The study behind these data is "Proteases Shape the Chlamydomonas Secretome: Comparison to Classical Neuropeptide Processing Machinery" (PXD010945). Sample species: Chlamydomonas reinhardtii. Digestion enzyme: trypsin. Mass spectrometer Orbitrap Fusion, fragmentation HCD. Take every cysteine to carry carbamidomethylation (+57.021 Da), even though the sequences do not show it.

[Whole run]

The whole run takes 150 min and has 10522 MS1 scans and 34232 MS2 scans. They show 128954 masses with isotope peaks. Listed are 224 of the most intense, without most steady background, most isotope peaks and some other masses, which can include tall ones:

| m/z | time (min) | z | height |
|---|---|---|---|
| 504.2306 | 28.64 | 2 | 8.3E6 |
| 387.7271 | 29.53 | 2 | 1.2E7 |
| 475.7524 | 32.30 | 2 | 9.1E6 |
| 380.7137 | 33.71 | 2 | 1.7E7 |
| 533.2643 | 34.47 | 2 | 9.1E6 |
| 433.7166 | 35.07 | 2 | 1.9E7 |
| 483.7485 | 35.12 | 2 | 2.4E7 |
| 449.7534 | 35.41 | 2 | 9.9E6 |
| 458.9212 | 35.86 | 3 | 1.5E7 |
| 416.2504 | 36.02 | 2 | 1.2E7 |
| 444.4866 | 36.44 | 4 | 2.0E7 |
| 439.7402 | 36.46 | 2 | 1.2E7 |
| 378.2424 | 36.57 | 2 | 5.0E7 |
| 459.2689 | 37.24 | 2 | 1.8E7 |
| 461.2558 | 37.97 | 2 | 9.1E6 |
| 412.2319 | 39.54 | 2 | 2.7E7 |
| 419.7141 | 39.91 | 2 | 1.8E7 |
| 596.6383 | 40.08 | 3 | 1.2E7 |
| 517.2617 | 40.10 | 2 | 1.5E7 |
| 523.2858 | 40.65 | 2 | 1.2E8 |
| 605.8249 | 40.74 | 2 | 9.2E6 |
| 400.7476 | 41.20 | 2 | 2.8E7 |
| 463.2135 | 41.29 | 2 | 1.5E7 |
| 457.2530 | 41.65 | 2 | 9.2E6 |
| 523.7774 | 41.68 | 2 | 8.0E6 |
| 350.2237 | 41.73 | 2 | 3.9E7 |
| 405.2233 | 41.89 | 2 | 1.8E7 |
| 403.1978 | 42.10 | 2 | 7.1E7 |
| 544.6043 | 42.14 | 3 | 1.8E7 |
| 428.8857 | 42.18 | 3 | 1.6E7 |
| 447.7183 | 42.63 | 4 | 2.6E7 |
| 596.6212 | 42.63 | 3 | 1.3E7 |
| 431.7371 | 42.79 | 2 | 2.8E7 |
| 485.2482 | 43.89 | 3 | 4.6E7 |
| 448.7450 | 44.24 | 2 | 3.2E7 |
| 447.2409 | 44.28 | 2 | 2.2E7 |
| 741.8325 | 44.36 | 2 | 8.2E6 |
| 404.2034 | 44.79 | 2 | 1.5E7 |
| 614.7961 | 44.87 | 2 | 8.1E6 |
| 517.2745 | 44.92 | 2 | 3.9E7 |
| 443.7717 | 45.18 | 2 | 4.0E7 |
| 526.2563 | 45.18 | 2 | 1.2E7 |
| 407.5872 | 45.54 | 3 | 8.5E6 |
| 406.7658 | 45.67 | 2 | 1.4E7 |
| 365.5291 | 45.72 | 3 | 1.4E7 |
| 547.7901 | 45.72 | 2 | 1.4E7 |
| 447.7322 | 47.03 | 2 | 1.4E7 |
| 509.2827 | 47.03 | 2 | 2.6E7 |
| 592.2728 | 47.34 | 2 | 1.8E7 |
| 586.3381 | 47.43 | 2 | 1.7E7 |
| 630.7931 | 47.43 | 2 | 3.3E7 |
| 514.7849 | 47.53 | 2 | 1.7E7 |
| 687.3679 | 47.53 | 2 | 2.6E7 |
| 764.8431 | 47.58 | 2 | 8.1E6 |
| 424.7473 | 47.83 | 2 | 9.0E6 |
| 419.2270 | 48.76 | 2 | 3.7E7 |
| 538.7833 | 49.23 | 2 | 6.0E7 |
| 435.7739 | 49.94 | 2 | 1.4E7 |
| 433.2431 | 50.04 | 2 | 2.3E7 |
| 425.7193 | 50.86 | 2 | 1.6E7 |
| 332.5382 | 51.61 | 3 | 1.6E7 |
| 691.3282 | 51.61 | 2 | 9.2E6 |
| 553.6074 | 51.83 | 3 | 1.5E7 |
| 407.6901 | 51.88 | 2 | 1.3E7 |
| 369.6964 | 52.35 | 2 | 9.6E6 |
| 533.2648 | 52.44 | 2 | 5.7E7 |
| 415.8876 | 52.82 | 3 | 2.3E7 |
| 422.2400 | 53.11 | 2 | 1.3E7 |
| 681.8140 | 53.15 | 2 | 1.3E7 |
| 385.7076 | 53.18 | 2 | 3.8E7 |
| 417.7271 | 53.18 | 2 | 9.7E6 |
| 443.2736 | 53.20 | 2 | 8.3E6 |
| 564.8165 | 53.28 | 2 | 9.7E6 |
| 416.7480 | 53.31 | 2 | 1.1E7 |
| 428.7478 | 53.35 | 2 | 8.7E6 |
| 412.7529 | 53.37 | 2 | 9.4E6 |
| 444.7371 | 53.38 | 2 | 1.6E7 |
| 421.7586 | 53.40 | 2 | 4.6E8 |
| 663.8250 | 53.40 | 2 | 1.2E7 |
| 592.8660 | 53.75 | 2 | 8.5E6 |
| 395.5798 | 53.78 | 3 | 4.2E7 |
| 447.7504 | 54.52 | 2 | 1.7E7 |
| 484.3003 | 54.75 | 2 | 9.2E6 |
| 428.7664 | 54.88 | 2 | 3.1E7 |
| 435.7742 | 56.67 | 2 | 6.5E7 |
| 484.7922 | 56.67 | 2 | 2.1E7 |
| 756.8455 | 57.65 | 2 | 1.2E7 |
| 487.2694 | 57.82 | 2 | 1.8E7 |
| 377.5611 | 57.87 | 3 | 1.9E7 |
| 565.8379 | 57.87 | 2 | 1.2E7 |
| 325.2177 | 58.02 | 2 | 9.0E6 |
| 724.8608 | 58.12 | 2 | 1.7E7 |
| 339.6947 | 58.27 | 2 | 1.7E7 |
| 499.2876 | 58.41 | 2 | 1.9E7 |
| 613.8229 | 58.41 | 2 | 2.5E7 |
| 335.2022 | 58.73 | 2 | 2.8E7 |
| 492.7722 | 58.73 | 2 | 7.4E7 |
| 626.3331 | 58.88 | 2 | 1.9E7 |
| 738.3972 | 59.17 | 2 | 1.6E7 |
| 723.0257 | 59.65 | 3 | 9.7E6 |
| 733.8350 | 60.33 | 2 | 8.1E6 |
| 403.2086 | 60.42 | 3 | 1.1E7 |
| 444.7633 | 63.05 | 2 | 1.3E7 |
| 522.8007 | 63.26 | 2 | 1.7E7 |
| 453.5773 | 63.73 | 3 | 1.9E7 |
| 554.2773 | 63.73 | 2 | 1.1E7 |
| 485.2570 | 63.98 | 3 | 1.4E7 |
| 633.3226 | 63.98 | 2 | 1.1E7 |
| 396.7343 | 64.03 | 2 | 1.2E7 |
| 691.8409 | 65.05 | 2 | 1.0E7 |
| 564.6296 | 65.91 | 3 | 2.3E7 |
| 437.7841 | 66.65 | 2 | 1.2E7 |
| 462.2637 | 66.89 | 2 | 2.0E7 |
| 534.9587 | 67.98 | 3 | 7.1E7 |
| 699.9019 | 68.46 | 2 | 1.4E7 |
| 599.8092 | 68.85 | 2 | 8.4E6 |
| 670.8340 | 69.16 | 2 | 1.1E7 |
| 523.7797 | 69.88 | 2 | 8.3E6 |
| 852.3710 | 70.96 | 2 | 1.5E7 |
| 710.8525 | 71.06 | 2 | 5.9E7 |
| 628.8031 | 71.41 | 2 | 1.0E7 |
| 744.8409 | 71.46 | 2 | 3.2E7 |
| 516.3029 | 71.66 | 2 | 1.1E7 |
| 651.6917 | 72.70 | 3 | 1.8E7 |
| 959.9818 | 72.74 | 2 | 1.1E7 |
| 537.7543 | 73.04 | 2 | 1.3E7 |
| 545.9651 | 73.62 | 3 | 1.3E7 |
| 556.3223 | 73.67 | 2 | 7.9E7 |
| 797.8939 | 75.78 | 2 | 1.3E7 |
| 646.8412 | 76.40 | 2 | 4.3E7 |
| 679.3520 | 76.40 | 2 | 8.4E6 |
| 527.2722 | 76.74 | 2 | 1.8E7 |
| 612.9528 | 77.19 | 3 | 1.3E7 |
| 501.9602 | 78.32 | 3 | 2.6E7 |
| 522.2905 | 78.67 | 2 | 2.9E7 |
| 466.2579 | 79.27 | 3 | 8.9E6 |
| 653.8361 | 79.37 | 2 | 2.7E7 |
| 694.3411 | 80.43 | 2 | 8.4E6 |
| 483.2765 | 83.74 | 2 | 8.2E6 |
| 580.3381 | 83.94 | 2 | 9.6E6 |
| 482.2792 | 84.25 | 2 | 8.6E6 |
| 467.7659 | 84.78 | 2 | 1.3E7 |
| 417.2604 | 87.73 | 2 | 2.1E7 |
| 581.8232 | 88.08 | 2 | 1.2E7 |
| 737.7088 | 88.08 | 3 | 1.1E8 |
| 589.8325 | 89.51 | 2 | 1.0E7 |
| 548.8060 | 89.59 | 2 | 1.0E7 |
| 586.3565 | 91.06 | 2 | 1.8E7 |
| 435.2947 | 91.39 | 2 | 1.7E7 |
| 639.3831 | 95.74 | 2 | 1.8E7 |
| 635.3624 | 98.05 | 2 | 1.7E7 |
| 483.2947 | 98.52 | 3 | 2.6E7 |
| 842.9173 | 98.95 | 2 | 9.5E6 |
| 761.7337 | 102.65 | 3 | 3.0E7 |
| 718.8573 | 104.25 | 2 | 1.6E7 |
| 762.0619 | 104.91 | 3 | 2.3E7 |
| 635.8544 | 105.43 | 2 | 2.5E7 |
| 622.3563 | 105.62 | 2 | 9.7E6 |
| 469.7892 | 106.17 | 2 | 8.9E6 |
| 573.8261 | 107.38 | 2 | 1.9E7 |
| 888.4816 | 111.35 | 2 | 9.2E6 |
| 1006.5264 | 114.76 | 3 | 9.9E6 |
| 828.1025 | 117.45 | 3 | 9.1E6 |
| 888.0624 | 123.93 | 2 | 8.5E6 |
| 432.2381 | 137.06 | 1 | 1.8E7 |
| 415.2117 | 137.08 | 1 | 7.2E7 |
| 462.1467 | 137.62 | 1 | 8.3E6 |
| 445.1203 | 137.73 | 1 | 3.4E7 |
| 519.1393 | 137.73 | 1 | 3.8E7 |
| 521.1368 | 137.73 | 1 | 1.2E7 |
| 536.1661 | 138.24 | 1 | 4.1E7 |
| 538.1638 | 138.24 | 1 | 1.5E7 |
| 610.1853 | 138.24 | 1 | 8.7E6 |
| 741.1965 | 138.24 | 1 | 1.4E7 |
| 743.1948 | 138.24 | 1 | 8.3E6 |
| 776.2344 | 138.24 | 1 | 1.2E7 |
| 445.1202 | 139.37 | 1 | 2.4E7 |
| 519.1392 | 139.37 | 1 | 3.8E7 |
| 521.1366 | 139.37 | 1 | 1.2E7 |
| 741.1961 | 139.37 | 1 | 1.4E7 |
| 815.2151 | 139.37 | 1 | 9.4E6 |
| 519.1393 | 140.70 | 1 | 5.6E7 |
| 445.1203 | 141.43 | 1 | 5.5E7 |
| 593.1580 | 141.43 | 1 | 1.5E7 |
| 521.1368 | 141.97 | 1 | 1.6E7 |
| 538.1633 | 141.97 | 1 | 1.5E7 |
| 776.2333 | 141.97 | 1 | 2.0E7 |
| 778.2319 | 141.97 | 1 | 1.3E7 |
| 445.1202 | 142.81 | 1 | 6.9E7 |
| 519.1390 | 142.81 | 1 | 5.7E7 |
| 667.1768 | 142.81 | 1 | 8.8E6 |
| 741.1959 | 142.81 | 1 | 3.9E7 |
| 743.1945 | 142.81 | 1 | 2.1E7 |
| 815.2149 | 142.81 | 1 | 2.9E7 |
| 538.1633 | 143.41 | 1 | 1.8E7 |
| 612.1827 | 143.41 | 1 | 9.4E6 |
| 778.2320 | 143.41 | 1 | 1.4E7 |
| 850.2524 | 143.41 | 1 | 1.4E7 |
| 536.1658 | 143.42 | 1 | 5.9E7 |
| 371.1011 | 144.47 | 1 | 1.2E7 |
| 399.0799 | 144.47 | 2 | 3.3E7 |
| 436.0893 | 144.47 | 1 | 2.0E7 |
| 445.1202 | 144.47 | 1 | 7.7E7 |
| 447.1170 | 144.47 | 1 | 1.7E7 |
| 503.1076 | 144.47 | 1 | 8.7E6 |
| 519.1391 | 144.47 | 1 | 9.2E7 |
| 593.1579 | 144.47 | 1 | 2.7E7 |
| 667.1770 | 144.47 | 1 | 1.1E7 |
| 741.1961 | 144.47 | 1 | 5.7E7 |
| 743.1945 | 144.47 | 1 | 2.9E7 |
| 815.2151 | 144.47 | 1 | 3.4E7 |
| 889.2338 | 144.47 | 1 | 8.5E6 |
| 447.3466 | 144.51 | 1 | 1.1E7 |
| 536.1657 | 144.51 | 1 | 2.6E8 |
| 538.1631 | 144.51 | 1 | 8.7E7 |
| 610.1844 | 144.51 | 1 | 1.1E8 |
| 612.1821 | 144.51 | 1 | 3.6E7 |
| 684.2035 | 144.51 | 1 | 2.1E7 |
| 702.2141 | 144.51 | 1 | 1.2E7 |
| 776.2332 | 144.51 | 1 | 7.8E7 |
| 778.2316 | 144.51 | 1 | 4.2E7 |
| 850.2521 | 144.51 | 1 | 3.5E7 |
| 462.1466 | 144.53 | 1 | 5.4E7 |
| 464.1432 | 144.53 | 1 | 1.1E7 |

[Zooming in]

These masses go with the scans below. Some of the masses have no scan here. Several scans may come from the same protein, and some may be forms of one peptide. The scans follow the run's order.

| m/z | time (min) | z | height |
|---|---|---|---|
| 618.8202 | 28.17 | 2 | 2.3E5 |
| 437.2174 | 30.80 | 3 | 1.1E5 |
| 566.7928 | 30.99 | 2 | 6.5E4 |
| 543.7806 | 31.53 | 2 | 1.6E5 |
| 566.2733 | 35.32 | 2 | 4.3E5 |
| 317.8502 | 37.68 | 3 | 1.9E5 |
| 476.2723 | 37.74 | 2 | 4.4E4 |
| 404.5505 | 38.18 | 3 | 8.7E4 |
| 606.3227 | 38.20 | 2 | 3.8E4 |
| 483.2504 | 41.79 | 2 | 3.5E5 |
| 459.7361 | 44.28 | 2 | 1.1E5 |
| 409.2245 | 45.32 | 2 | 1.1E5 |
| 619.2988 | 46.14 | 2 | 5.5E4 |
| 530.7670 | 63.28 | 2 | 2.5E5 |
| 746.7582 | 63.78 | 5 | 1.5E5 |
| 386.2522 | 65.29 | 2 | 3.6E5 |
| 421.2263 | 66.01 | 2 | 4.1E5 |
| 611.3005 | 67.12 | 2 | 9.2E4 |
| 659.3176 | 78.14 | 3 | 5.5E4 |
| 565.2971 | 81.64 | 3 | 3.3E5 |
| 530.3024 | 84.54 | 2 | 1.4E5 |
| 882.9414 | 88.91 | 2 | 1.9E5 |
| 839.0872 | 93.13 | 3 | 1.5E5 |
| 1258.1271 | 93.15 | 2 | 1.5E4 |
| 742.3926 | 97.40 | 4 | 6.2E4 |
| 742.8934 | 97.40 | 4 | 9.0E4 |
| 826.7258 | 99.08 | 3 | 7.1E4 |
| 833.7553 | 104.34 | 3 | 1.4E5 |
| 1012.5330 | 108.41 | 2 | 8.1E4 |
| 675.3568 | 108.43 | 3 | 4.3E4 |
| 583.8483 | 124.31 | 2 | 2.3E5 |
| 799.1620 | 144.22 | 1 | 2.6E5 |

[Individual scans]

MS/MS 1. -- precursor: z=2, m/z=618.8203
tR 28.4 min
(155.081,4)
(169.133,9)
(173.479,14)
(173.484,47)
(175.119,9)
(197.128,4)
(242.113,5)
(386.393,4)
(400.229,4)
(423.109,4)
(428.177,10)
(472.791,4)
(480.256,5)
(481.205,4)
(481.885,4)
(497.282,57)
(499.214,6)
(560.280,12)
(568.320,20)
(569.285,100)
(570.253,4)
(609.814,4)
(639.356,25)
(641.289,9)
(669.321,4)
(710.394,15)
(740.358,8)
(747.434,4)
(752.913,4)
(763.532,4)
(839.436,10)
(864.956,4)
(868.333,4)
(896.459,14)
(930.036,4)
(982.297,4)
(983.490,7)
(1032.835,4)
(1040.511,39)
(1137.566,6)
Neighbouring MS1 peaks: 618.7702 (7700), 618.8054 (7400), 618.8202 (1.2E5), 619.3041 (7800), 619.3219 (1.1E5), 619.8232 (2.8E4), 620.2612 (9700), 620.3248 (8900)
First choice: VPGSGEAAAPPQR
Confidence in the match: 99%
Identified fragments: 175.119 is y1; 400.229 is y3; 497.282 is y4; 568.320 is y5; 639.356 is y6; 710.394 is y7; 839.436 is y8; 896.459 is y9; 983.490 is y10; 1040.511 is y11; 1137.566 is y12; 569.285 is y12++; 197.128 is b2; 669.321 is b8; 740.358 is b9; 480.256 is y4-NH3; 560.280 is y12-H2O++; 169.133 is a2; 609.814 is precursor-H2O++; 155.081 is internal PG; 242.113 is internal PGS; 428.177 is internal PGSGE; 499.214 is internal PGSGEA

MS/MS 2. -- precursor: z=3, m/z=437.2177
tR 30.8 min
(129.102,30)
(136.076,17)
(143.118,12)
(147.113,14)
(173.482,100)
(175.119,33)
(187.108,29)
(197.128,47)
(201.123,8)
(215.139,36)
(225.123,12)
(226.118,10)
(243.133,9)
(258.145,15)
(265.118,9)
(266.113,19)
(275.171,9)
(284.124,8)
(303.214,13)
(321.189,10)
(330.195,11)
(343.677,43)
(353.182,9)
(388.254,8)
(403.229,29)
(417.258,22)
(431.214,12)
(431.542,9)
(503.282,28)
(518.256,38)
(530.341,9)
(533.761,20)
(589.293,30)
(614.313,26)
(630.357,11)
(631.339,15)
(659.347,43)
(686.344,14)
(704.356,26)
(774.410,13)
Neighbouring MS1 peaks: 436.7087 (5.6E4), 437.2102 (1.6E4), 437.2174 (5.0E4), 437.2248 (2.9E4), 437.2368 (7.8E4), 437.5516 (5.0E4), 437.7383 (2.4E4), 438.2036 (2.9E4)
First choice: no reliable match

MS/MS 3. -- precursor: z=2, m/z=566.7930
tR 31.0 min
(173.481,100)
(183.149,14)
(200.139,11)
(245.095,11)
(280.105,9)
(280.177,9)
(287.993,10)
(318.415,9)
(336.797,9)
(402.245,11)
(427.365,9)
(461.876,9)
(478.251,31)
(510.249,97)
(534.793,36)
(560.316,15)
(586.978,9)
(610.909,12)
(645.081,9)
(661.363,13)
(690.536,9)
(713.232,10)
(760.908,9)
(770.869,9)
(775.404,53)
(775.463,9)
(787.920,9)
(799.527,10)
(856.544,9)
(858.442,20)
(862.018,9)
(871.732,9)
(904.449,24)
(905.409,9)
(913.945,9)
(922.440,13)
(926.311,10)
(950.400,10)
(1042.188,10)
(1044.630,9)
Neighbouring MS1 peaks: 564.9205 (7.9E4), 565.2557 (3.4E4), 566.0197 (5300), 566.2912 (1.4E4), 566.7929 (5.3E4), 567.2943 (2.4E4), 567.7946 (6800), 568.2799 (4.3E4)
First choice: LPM(+15.99)NTSAGAVR
Confidence in the match: 99%
Identified fragments: 402.245 is y4; 560.316 is y6; 661.363 is y7; 775.404 is y8; 922.440 is y9; 510.249 is y10++; 858.442 is y9-CH4SO; 905.409 is y9-NH3; 478.251 is y10-CH4SO++; 183.149 is a2; 534.793 is precursor-CH4SO++

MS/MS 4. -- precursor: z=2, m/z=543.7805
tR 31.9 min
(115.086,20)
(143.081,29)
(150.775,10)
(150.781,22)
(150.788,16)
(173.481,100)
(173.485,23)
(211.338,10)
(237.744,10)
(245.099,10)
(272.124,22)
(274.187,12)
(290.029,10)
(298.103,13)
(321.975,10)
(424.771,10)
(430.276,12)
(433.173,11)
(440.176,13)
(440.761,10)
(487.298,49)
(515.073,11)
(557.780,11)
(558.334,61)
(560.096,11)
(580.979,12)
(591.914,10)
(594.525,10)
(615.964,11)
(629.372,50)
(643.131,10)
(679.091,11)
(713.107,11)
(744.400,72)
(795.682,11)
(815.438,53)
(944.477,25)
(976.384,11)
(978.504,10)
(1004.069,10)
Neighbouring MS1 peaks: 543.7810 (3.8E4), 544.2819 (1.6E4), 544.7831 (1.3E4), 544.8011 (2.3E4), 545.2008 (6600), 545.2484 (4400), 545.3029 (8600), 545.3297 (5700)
First choice: AAEADAAGGVVR
Confidence in the match: 99%
Identified fragments: 274.187 is y2; 430.276 is y4; 487.298 is y5; 558.334 is y6; 629.372 is y7; 744.400 is y8; 815.438 is y9; 944.477 is y10; 143.081 is b2; 272.124 is b3; 440.176 is b5-H2O; 115.086 is a2

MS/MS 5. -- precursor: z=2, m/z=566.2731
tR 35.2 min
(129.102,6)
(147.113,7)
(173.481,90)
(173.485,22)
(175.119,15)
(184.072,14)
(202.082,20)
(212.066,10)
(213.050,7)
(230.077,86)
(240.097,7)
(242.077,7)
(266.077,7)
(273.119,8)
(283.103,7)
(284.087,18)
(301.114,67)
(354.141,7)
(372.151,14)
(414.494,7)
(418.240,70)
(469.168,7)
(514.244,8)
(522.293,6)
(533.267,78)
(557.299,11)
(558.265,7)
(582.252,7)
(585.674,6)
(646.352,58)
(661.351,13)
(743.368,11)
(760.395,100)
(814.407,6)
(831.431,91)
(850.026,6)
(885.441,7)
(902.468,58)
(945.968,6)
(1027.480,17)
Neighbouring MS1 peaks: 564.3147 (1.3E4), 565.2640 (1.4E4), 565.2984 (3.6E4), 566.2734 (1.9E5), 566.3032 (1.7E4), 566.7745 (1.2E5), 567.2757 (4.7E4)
First choice: NDAANLDGSVR
Confidence in the match: 99%
Identified fragments: 175.119 is y1; 418.240 is y4; 533.267 is y5; 646.352 is y6; 760.395 is y7; 831.431 is y8; 902.468 is y9; 230.077 is b2; 301.114 is b3; 372.151 is b4; 743.368 is y7-NH3; 814.407 is y8-NH3; 885.441 is y9-NH3; 212.066 is b2-H2O; 213.050 is b2-NH3; 283.103 is b3-H2O; 284.087 is b3-NH3; 354.141 is b4-H2O; 469.168 is b5-NH3; 582.252 is b6-NH3; 202.082 is a2; 273.119 is a3

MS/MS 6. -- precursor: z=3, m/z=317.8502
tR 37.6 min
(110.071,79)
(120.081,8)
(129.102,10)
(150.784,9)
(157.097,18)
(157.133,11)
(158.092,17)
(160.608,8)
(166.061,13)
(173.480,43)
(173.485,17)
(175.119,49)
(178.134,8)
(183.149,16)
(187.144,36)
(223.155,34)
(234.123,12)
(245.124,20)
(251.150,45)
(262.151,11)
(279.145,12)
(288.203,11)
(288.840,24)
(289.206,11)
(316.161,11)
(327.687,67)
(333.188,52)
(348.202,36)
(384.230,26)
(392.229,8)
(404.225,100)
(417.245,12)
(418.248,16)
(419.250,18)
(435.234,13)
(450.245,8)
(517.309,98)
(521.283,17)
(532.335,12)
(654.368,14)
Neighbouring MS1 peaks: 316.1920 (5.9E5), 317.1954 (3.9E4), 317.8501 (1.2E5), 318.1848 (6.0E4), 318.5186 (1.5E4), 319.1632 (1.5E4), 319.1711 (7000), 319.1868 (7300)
First choice: SPLHLAASR
Confidence in the match: 99%
Identified fragments: 175.119 is y1; 262.151 is y2; 333.188 is y3; 404.225 is y4; 517.309 is y5; 654.368 is y6; 327.687 is y6++; 384.230 is y7++; 288.840 is y8+++; 435.234 is b4; 158.092 is y1-NH3; 245.124 is y2-NH3; 316.161 is y3-NH3; 157.097 is a2; 223.155 is internal LH-CO; 251.150 is internal LH; 348.202 is internal PLH; 110.071 is immonium H

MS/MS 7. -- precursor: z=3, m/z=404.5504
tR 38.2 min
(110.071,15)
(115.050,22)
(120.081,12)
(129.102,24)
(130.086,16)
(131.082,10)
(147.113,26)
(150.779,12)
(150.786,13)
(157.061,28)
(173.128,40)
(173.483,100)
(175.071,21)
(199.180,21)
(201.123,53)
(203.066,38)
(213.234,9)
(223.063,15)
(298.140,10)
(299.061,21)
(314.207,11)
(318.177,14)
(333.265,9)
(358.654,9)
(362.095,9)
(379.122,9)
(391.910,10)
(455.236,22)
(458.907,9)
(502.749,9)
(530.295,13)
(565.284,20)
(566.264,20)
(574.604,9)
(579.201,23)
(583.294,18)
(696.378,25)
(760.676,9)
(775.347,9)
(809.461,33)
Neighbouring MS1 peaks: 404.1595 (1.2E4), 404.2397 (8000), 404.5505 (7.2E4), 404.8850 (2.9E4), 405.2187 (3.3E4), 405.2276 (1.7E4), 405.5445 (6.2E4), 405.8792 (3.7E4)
First choice: SDSLLIQHGNK
Confidence in the match: 99%
Identified fragments: 147.113 is y1; 131.082 is y2++; 318.177 is y3; 455.236 is y4; 583.294 is y5; 696.378 is y6; 809.461 is y7; 203.066 is b2; 129.102 is y1-H2O; 130.086 is y1-NH3; 566.264 is y5-NH3; 175.071 is a2; 314.207 is internal SLL; 110.071 is immonium H

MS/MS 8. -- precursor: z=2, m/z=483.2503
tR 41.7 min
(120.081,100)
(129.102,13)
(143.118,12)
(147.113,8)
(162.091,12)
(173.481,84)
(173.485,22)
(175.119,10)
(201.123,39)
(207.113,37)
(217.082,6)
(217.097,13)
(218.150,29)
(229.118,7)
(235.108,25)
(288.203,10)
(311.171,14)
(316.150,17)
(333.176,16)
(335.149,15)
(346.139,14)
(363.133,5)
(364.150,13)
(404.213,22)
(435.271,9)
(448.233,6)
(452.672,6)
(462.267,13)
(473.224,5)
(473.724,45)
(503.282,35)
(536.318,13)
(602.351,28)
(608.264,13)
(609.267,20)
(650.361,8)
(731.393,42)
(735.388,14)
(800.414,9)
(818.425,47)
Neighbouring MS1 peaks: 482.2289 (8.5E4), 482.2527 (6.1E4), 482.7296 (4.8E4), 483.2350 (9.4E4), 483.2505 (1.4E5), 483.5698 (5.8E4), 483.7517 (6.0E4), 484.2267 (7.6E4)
First choice: FSEVVADAK
Confidence in the match: 99%
Identified fragments: 147.113 is y1; 218.150 is y2; 333.176 is y3; 404.213 is y4; 503.282 is y5; 602.351 is y6; 731.393 is y7; 818.425 is y8; 235.108 is b2; 364.150 is b3; 129.102 is y1-H2O; 201.123 is y2-NH3; 316.150 is y3-NH3; 800.414 is y8-H2O; 217.097 is b2-H2O; 346.139 is b3-H2O; 207.113 is a2; 217.082 is internal SE; 229.118 is internal EV; 120.081 is immonium F

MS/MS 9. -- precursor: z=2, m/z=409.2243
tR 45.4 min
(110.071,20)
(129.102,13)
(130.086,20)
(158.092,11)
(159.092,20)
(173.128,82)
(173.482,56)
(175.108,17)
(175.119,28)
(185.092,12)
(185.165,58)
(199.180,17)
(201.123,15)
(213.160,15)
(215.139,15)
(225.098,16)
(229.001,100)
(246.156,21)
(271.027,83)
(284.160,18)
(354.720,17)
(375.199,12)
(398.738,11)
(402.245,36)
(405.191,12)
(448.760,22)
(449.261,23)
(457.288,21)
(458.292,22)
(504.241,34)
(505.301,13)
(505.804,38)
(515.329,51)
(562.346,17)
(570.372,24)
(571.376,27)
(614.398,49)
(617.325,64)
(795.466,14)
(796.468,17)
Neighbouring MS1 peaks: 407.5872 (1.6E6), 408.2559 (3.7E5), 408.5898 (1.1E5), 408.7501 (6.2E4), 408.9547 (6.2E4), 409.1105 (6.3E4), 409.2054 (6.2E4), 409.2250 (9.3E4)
First choice: SLLEEAR
Confidence in the match: 90%
Identified fragments: 175.119 is y1; 246.156 is y2; 375.199 is y3; 504.241 is y4; 617.325 is y5; 201.123 is b2; 158.092 is y1-NH3; 173.128 is a2

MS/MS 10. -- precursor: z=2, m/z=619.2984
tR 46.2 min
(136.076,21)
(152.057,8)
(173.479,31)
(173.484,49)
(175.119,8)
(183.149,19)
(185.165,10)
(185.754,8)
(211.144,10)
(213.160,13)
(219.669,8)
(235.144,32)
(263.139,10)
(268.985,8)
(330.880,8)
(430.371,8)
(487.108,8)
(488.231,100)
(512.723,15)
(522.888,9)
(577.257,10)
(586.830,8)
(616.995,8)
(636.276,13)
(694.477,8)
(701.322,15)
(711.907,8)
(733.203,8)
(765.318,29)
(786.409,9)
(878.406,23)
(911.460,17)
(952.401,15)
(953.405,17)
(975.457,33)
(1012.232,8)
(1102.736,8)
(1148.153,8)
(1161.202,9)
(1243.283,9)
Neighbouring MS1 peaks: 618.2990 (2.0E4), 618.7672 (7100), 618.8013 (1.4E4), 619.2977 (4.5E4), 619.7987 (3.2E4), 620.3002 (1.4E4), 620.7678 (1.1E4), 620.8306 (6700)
First choice: YVPLEAM(+15.99)QDR
Confidence in the match: 99%
Identified fragments: 175.119 is y1; 636.276 is y5; 765.318 is y6; 878.406 is y7; 975.457 is y8; 488.231 is y8++; 263.139 is b2; 701.322 is y6-CH4SO; 911.460 is y8-CH4SO; 235.144 is a2; 183.149 is internal PL-CO; 211.144 is internal PL; 136.076 is immonium Y

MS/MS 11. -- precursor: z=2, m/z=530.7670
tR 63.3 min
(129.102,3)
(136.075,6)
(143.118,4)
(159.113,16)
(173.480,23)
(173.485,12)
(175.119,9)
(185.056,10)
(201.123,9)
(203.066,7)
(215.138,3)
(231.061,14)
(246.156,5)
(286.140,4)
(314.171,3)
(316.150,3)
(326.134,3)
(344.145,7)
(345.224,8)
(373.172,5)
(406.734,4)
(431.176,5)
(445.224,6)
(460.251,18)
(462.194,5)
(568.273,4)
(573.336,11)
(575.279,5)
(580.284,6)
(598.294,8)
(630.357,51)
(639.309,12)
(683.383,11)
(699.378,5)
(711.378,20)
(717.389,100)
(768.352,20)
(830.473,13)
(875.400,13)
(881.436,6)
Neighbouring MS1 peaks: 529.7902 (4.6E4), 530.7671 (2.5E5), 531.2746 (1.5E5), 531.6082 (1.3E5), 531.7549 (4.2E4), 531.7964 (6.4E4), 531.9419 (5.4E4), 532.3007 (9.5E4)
First choice: DDLSGLDVAR
Confidence in the match: 99%
Identified fragments: 175.119 is y1; 246.156 is y2; 345.224 is y3; 460.251 is y4; 573.336 is y5; 630.357 is y6; 717.389 is y7; 830.473 is y8; 231.061 is b2; 344.145 is b3; 431.176 is b4; 699.378 is y7-H2O; 406.734 is y8-H2O++; 326.134 is b3-H2O; 203.066 is a2; 316.150 is a3; 201.123 is internal LS; 286.140 is internal GLD; 373.172 is internal DLSG
Probable co-eluting peptide: RGEGPTLIEAETYR/3 at m/z 531.27, with 568.273 is y4; 598.294 is b6; 639.309 is y5; 711.378 is b7; 768.352 is y6; 881.436 is y7

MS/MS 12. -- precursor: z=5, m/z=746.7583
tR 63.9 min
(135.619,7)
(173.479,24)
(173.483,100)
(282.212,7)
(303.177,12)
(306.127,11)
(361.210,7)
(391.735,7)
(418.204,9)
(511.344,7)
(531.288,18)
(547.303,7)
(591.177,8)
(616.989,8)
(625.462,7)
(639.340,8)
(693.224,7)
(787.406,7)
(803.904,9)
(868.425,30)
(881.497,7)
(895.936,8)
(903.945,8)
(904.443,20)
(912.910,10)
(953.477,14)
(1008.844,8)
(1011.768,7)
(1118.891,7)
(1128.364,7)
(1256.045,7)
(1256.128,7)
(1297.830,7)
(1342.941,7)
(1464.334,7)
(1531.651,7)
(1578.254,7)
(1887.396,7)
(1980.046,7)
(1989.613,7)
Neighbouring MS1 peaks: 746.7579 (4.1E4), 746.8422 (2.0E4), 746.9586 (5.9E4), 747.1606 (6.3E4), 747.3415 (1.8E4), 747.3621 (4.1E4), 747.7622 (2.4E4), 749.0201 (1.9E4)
First choice: LRPLYTHPNANVDDEAVVGN(+0.98)GHGGGGGGTEQQLDAGR
Confidence in the match: 90%
Identified fragments: 303.177 is y3; 418.204 is y4; 531.288 is y5; 787.406 is y7; 912.910 is y20++; 881.497 is b7; 639.340 is b11++; 803.904 is b14++; 868.425 is b15++; 903.945 is b16++; 953.477 is b17++

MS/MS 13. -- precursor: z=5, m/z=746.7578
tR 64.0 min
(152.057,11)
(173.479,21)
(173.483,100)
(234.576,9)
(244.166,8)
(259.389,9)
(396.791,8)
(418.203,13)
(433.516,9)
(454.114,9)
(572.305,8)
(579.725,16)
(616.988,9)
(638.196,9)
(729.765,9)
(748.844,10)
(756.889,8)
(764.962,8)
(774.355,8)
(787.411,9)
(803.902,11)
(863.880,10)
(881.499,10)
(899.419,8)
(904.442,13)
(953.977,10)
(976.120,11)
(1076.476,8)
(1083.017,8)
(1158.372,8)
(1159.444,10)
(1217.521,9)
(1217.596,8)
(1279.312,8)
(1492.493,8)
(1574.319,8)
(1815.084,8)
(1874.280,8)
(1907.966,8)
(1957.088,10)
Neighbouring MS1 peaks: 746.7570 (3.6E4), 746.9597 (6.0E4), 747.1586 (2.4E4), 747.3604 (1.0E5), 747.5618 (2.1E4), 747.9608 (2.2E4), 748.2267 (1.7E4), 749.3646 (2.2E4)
First choice: LRPLYTHPN(+0.98)ANVDDEAVVGNGHGGGGGGTEQQLDAGR
Confidence in the match: 20%
Competing matches: LRPLYTHPNAN(+0.98)VDDEAVVGNGHGGGGGGTEQQLDAGR [20%]; LRPLYTHPNANVDDEAVVGN(+0.98)GHGGGGGGTEQQLDAGR [15%]; something else [45%]
Identified fragments for the leading candidate: 418.203 is y4; 787.411 is y7; 748.844 is y16++; 881.499 is b7; 904.442 is b16++; 953.977 is b17++; 899.419 is y8-NH3

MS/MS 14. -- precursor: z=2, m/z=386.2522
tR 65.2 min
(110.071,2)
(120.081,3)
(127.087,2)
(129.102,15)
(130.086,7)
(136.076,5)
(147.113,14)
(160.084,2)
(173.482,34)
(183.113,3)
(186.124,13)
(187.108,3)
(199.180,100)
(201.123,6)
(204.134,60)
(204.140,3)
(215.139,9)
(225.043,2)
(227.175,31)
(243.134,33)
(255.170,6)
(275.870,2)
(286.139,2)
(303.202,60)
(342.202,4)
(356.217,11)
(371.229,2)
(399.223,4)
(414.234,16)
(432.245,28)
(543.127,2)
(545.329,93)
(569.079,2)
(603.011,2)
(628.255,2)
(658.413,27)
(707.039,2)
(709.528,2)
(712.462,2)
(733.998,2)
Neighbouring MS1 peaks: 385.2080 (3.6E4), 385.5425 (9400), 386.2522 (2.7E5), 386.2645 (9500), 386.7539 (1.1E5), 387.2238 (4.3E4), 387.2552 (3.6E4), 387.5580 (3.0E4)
First choice: LLIEVGK
Confidence in the match: 99%
Identified fragments: 147.113 is y1; 204.134 is y2; 303.202 is y3; 432.245 is y4; 545.329 is y5; 658.413 is y6; 227.175 is b2; 129.102 is y1-H2O; 130.086 is y1-NH3; 186.124 is y2-H2O; 187.108 is y2-NH3; 414.234 is y4-H2O; 199.180 is a2; 215.139 is internal IE-CO; 243.134 is internal IE; 286.139 is internal EVG; 342.202 is internal IEV; 356.217 is internal LIE; 399.223 is internal IEVG

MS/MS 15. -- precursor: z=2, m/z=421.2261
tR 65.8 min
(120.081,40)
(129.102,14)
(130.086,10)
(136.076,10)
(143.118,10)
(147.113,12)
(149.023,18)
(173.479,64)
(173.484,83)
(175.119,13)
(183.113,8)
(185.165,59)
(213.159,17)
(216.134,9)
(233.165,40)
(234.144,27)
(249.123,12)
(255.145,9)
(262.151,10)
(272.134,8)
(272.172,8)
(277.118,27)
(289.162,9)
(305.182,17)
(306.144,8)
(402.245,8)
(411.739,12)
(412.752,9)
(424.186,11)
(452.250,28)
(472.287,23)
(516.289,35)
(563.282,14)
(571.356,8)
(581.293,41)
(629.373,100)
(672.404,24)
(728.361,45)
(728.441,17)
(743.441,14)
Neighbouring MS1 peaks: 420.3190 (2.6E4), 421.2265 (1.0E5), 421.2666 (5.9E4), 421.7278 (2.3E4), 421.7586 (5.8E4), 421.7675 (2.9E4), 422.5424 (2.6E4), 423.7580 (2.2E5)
First choice: IFEFASK
Confidence in the match: 99%
Identified fragments: 147.113 is y1; 234.144 is y2; 305.182 is y3; 452.250 is y4; 581.293 is y5; 728.361 is y6; 129.102 is y1-H2O; 130.086 is y1-NH3; 216.134 is y2-H2O; 563.282 is y5-H2O; 233.165 is a2; 306.144 is internal FAS; 424.186 is internal FEF; 120.081 is immonium F

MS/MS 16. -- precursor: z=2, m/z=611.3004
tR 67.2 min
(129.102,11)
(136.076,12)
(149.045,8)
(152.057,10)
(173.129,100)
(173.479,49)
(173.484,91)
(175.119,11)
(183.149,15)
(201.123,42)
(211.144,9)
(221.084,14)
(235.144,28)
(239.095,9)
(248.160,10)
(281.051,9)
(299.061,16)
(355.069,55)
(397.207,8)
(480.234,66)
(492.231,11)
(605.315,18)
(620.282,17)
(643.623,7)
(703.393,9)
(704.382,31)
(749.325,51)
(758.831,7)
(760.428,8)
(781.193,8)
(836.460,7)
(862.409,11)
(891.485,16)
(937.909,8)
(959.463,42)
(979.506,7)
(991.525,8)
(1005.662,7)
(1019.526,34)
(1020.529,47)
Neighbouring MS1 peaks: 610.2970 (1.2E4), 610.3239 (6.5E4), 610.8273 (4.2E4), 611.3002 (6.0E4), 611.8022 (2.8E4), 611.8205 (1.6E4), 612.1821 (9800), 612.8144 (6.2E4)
Compared with scan 10, this peptide measures about 16.00 Da lighter. Shared peaks include scan 10's y1. Shifted by that mass, divided by the ion's charge: scan 10's y5 to 620.282, y6 to 749.325, y7 to 862.409, y8 to 959.463, y8++ to 480.234.
First choice: YVPLEAMQDR
Confidence in the match: 99%
Identified fragments: 175.119 is y1; 620.282 is y5; 749.325 is y6; 862.409 is y7; 959.463 is y8; 480.234 is y8++; 235.144 is a2; 136.076 is immonium Y
Probable co-eluting peptide: TVESVVLDETK/2 at m/z 610.32, with 201.123 is b2; 248.160 is y2; 492.231 is y4; 605.315 is y5; 704.382 is y6; 1019.526 is y9

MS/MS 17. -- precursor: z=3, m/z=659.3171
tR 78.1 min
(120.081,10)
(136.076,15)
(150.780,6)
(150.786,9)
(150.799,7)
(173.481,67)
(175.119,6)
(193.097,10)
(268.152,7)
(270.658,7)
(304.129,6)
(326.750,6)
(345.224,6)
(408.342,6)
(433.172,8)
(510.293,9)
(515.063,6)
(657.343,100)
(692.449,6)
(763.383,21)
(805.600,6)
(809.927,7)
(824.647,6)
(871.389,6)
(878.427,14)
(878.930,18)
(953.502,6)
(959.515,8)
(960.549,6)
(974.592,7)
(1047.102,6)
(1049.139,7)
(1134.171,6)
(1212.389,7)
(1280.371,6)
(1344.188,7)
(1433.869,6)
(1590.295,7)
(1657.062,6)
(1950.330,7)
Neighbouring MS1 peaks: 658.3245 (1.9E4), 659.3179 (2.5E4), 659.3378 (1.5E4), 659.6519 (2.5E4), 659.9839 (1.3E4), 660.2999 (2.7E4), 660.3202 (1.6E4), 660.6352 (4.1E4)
First choice: GYTEPDPRDDLSGLDVAR
Confidence in the match: 90%
Identified fragments: 175.119 is y1; 345.224 is y3; 657.343 is y12++; 763.383 is y14++; 878.427 is y16++; 304.129 is b3-H2O; 433.172 is b4-H2O; 193.097 is a2; 136.076 is immonium Y; 878.930 is y16++ 13C

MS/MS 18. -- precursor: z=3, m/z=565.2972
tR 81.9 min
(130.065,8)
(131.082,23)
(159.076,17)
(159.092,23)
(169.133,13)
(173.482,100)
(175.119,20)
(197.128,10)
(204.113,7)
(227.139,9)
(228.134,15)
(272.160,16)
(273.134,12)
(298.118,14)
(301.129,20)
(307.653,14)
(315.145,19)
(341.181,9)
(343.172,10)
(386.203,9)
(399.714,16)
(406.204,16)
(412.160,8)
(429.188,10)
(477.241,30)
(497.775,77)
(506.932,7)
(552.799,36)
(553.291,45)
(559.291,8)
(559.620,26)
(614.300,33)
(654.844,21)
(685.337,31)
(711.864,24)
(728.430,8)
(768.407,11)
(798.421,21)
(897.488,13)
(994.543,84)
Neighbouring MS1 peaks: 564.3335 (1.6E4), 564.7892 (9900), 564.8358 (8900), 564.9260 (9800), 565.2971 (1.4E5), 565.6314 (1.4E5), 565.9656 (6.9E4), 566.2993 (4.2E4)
First choice: SALNWQPVLAHASSGR
Confidence in the match: 99%
Identified fragments: 175.119 is y1; 406.204 is y4; 477.241 is y5; 614.300 is y6; 307.653 is y6++; 685.337 is y7; 343.172 is y7++; 798.421 is y8; 399.714 is y8++; 897.488 is y9; 994.543 is y10; 497.775 is y10++; 654.844 is y12++; 711.864 is y13++; 768.407 is y14++; 159.076 is b2; 272.160 is b3; 386.203 is b4; 552.799 is y11-H2O++; 553.291 is y11-NH3++; 131.082 is a2; 559.291 is precursor-H2O+++; 559.620 is precursor-NH3+++; 169.133 is internal PV-CO; 197.128 is internal PV; 228.134 is internal LN; 273.134 is internal NW-CO; 301.129 is internal NW; 315.145 is internal WQ; 429.188 is internal NWQ; 159.092 is immonium W

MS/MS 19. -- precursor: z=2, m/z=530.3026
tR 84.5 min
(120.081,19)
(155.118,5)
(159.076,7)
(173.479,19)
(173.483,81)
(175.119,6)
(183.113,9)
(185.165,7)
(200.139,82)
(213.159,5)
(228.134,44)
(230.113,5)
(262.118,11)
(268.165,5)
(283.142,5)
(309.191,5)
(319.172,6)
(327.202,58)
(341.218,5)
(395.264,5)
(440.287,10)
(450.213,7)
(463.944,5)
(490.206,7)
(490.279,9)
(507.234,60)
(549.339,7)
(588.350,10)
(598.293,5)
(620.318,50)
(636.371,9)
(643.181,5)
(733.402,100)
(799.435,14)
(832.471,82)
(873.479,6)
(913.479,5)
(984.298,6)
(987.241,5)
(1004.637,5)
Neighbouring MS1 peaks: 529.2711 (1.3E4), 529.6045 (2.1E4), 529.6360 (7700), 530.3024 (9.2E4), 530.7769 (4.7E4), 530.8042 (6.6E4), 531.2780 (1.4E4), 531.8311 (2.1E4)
First choice: NLVLIGMGSR
Confidence in the match: 99%
Identified fragments: 175.119 is y1; 319.172 is y3; 450.213 is y4; 507.234 is y5; 620.318 is y6; 733.402 is y7; 832.471 is y8; 228.134 is b2; 327.202 is b3; 440.287 is b4; 490.206 is y5-NH3; 309.191 is b3-H2O; 200.139 is a2; 185.165 is internal LV-CO; 213.159 is internal LV

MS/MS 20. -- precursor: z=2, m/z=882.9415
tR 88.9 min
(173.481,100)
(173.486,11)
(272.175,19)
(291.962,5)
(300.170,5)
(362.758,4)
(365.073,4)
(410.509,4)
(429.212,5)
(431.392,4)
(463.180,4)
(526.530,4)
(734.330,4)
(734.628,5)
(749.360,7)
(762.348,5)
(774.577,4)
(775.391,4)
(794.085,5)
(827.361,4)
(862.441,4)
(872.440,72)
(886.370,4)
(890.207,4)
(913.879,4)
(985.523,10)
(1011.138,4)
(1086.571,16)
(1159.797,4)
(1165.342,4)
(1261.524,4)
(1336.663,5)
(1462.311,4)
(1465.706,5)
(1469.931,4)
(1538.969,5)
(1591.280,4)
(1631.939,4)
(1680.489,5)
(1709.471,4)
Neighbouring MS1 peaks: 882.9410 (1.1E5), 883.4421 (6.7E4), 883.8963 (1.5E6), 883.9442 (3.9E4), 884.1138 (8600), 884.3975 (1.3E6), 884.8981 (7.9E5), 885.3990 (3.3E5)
First choice: WIESYTIPGQCVGVR
Confidence in the match: 90%
Identified fragments: 775.391 is y7; 872.440 is y8; 985.523 is y9; 1086.571 is y10; 1336.663 is y12; 1465.706 is y13; 300.170 is b2; 429.212 is b3; 762.348 is b6-H2O; 272.175 is a2

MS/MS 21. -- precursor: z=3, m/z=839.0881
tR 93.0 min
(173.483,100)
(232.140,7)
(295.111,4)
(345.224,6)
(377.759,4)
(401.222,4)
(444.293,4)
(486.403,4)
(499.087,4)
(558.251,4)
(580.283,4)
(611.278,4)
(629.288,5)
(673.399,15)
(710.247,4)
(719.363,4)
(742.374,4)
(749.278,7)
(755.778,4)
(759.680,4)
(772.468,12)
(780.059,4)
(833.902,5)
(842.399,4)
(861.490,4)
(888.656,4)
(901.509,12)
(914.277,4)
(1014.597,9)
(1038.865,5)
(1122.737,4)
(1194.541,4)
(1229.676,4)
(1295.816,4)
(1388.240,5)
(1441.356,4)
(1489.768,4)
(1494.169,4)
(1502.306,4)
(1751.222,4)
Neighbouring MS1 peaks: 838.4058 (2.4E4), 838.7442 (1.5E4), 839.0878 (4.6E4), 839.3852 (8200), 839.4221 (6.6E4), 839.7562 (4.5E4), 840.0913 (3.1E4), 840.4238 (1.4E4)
First choice: TAGAADAALADM(+15.99)GPGSQLEVTQVIGR
Confidence in the match: 90%
Identified fragments: 232.140 is y2; 345.224 is y3; 444.293 is y4; 673.399 is y6; 772.468 is y7; 901.509 is y8; 1014.597 is y9; 1229.676 is y11; 558.251 is b7; 629.288 is b8; 742.374 is b9; 611.278 is b8-H2O

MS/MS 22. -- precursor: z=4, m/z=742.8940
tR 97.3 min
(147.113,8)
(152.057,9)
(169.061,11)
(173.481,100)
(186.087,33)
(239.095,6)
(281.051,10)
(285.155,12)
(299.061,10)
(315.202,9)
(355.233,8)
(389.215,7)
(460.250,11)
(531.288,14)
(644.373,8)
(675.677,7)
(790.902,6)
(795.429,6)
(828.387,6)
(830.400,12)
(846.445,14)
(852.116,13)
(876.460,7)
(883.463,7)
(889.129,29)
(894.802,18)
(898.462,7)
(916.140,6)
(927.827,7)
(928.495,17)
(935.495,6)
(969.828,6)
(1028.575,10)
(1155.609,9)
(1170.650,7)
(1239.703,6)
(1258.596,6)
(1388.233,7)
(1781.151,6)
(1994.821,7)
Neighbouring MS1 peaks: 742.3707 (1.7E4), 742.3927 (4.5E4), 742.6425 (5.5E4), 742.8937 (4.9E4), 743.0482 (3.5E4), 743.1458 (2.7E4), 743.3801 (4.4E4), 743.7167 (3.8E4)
First choice: ANVQGNTPLHLAAVN(+0.98)GHTAAAEALLAAGANK picked at isotope +2
Confidence in the match: 85%
Competing matches: something else [15%]
Identified fragments: 147.113 is y1; 389.215 is y4; 460.250 is y5; 531.288 is y6; 644.373 is y7; 1028.575 is y11; 1170.650 is y13; 790.902 is y17++; 852.116 is y27+++; 894.802 is y28+++; 927.827 is y29+++; 186.087 is b2; 285.155 is b3; 169.061 is b2-NH3; 355.233 is internal LAAV

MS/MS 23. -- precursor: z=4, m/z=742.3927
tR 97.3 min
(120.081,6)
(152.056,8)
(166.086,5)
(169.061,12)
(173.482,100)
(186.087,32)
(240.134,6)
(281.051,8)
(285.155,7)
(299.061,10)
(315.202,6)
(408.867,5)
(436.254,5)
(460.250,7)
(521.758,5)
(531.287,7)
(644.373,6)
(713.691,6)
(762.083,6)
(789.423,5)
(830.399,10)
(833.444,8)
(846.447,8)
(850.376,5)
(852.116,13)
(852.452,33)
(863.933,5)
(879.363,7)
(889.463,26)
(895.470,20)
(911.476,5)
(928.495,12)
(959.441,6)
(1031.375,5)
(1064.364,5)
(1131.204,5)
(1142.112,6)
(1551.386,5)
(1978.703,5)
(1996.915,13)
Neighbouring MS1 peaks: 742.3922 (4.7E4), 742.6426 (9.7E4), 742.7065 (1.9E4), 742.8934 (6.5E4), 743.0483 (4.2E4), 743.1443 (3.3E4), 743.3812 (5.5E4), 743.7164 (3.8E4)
First choice: ANVQGNTPLHLAAVN(+0.98)GHTAAAEALLAAGANK
Confidence in the match: 70%
Competing matches: something else [30%]
Identified fragments: 460.250 is y5; 531.287 is y6; 644.373 is y7; 911.476 is y20++; 852.116 is y27+++; 186.087 is b2; 285.155 is b3; 895.470 is b9; 713.691 is b22+++; 169.061 is b2-NH3; 852.452 is y27+++ 13C

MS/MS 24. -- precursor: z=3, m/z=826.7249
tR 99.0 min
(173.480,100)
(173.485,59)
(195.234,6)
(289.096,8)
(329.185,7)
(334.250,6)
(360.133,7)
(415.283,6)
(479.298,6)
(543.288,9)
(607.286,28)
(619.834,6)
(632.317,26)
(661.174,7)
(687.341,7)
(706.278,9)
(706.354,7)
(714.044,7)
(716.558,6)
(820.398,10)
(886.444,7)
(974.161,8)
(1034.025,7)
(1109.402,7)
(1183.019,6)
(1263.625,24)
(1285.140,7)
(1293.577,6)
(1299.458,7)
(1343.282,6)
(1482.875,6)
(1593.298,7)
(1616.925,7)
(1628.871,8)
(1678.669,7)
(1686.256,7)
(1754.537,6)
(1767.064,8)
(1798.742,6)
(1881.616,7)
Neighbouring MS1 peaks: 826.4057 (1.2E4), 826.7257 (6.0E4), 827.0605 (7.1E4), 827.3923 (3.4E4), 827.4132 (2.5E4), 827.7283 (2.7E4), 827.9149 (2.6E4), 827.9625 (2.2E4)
First choice: SALAACQALLDAGADTENVDLM(+15.99)GR
Confidence in the match: 60%
Competing matches: something else [40%]
Identified fragments: 607.286 is y5; 706.354 is y6; 820.398 is y7; 1293.577 is y12; 886.444 is b9; 543.288 is y5-CH4SO

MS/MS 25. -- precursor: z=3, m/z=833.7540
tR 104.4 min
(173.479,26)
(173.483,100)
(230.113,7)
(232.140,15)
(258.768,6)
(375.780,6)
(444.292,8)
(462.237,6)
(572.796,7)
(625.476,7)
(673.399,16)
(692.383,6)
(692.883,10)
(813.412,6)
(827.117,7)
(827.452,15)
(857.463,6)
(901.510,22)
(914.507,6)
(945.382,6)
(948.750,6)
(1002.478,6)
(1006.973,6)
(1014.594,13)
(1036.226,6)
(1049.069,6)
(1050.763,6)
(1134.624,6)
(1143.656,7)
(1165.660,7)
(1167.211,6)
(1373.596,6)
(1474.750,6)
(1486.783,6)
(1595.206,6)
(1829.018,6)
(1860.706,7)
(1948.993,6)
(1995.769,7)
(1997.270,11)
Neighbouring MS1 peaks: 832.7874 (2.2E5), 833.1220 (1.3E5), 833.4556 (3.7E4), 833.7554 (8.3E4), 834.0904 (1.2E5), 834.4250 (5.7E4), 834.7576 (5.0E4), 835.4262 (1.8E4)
Against scan 21, the neutral mass is about 16.00 Da lighter. Shared peaks include scan 21's y2, y4, y6, y8 and y9.
First choice: TAGAADAALADMGPGSQLEVTQVIGR
Confidence in the match: 90%
Identified fragments: 232.140 is y2; 444.292 is y4; 673.399 is y6; 901.510 is y8; 1014.594 is y9; 692.383 is y13++; 230.113 is b3; 813.412 is b10

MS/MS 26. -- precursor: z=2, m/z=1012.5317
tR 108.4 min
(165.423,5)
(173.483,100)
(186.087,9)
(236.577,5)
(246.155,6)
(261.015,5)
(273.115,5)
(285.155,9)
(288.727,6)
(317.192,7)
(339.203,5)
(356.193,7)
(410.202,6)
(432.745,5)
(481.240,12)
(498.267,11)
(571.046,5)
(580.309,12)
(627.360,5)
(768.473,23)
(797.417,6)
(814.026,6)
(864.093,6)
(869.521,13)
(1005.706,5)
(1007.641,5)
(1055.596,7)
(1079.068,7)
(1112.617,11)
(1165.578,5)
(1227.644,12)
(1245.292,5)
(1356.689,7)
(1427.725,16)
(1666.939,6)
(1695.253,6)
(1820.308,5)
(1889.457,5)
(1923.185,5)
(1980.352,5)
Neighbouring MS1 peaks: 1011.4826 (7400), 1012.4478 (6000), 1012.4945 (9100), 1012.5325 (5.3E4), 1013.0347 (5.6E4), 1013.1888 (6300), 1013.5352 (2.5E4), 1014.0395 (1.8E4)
First choice: ANVAAAVAEDGWTPLQLAAR
Confidence in the match: 99%
Identified fragments: 246.155 is y2; 317.192 is y3; 768.473 is y7; 869.521 is y8; 1055.596 is y9; 1112.617 is y10; 1227.644 is y11; 1356.689 is y12; 1427.725 is y13; 186.087 is b2; 285.155 is b3; 356.193 is b4; 498.267 is b6; 797.417 is b9; 410.202 is b5-NH3; 481.240 is b6-NH3; 580.309 is b7-NH3; 339.203 is internal PLQ

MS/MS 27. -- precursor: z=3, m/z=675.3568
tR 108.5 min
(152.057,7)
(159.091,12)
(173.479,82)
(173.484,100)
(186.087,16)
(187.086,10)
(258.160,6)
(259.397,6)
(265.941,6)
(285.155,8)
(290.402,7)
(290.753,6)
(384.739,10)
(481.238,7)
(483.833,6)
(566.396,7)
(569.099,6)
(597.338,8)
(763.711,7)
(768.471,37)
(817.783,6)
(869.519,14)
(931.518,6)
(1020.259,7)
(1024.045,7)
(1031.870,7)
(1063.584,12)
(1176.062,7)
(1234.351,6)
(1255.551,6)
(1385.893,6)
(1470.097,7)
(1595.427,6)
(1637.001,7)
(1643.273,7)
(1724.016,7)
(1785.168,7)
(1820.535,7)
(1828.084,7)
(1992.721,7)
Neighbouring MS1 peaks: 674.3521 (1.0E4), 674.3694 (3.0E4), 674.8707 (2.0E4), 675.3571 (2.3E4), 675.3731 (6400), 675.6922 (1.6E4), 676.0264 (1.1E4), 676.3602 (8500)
Same neutral mass as scan 26, in a different charge state and at about the same time. Shared peaks include scan 26's b2, b3, y7 and y8.
First choice: ANVAAAVAEDGWTPLQLAAR
Confidence in the match: 90%
Identified fragments: 768.471 is y7; 384.739 is y7++; 869.519 is y8; 186.087 is b2; 285.155 is b3; 597.338 is b7; 481.238 is b6-NH3; 159.091 is immonium W

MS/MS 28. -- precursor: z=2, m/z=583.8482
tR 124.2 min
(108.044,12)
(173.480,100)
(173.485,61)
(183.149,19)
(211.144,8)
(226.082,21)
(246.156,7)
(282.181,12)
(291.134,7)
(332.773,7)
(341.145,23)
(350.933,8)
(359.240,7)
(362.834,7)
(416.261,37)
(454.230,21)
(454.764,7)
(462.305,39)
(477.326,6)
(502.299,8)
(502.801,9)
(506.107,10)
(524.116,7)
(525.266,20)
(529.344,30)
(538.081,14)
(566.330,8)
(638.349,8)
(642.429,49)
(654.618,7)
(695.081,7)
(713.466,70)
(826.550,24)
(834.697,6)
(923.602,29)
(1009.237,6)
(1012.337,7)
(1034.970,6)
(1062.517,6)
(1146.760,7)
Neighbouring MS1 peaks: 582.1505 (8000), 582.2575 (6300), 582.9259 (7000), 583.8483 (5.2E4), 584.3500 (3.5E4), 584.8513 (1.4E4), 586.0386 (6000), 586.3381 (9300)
First choice: (+42.01)-SNPLALLGLAR
Confidence in the match: 99%
Identified fragments: 246.156 is y2; 359.240 is y3; 416.261 is y4; 529.344 is y5; 642.429 is y6; 713.466 is y7; 826.550 is y8; 923.602 is y9; 462.305 is y9++; 341.145 is b3; 454.230 is b4; 525.266 is b5; 638.349 is b6; 226.082 is b2-H2O; 183.149 is internal PL-CO; 211.144 is internal PL; 282.181 is internal PLA

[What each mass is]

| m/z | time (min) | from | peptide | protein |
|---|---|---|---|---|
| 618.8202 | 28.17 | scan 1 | VPGSGEAAAPPQR | FAD-binding FR-type domain-containing protein (A0A2K3DF08) |
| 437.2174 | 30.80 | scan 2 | no label | - |
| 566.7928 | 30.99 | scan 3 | LPM(+15.99)NTSAGAVR | GATC |
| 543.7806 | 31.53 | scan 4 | AAEADAAGGVVR | Homoserine dehydrogenase (A0A2K3E2W1) |
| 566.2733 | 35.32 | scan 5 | NDAANLDGSVR | FAD-binding FR-type domain-containing protein (A0A2K3DF08) |
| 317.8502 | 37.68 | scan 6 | SPLHLAASR | Uncharacterized protein (A0A2K3DS08) |
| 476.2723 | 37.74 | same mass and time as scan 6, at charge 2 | SPLHLAASR | Uncharacterized protein (A0A2K3DS08) |
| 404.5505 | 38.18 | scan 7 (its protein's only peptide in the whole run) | SDSLLIQHGNK | Uncharacterized protein (A0A2K3CS10) (rests on one peptide) |
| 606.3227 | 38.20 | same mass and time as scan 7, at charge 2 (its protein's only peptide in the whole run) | SDSLLIQHGNK | Uncharacterized protein (A0A2K3CS10) (rests on one peptide) |
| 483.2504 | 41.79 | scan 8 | FSEVVADAK | Homoserine dehydrogenase (A0A2K3E2W1) |
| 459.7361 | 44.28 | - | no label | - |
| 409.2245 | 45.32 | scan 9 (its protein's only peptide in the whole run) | SLLEEAR | Protein kinase domain-containing protein (A0A2K3DZT9) (rests on one peptide) |
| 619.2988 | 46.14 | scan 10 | YVPLEAM(+15.99)QDR | GATC |
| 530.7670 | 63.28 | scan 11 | DDLSGLDVAR | Homoserine dehydrogenase (A0A2K3E2W1) |
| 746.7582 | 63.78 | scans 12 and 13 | LRPLYTHPNANVDDEAVVGN(+0.98)GHGGGGGGTEQQLDAGR | FAD-binding FR-type domain-containing protein (A0A2K3DF08) |
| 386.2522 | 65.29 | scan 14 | LLIEVGK | Uncharacterized protein (A0A2K3DS08) |
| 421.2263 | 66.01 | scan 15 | IFEFASK | Uncharacterized protein (A0A2K3DS08) |
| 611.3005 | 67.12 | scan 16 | YVPLEAMQDR | GATC |
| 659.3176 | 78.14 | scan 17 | GYTEPDPRDDLSGLDVAR | Homoserine dehydrogenase (A0A2K3E2W1) |
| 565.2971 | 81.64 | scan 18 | SALNWQPVLAHASSGR | FAD-binding FR-type domain-containing protein (A0A2K3DF08) |
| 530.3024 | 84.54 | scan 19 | NLVLIGMGSR | FAD-binding FR-type domain-containing protein (A0A2K3DF08) |
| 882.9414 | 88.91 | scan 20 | WIESYTIPGQCVGVR | FAD-binding FR-type domain-containing protein (A0A2K3DF08) |
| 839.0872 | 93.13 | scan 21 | TAGAADAALADM(+15.99)GPGSQLEVTQVIGR | FAD-binding FR-type domain-containing protein (A0A2K3DF08) |
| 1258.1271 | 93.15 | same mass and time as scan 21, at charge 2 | TAGAADAALADM(+15.99)GPGSQLEVTQVIGR | FAD-binding FR-type domain-containing protein (A0A2K3DF08) |
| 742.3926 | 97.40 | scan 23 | ANVQGNTPLHLAAVN(+0.98)GHTAAAEALLAAGANK (uncertain) | Uncharacterized protein (A0A2K3DS08), if the peptide is right |
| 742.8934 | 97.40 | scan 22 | ANVQGNTPLHLAAVN(+0.98)GHTAAAEALLAAGANK picked at isotope +2 | Uncharacterized protein (A0A2K3DS08) |
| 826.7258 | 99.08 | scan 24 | SALAACQALLDAGADTENVDLM(+15.99)GR (uncertain) | Uncharacterized protein (A0A2K3DS08), if the peptide is right |
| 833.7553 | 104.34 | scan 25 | TAGAADAALADMGPGSQLEVTQVIGR | FAD-binding FR-type domain-containing protein (A0A2K3DF08) |
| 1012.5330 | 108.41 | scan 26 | ANVAAAVAEDGWTPLQLAAR | Uncharacterized protein (A0A2K3DS08) |
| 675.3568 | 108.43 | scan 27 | ANVAAAVAEDGWTPLQLAAR | Uncharacterized protein (A0A2K3DS08) |
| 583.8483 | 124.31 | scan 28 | (+42.01)-SNPLALLGLAR | Uncharacterized protein (A0A2K3DS08) |
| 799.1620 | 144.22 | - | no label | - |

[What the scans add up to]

- Scans 1, 5, 12, 18, 19, 20, 21 and 25: 7 peptides of FAD-binding FR-type domain-containing protein (CHLRE_09g401515v5, A0A2K3DF08). These scans cover residues 93-103, 130-157, 187-212, 233-242, 249-264 and 294-330 of its 394 residues. Scan 13 may belong here too.
- Scans 3, 10 and 16: 2 peptides of Glutamyl-tRNA(Gln) amidotransferase subunit C, chloroplastic/mitochondrial (GATC, A0A2K3DGR2). These scans cover residues 220-229 and 324-334 of its 344 residues.
- Scans 4, 8, 11 and 17: 4 peptides of Homoserine dehydrogenase (CHLRE_02g109550v5, A0A2K3E2W1). These scans cover residues 210-218, 221-238 and 291-302 of its 379 residues.
- Scans 6, 14, 15, 22, 26, 27 and 28: 6 peptides of Uncharacterized protein (CHLRE_05g248100v5, A0A2K3DS08). These scans cover residues 2-12, 128-134, 322-330, 338-364 and 384-414 of its 438 residues. Scans 23 and 24 may belong here too.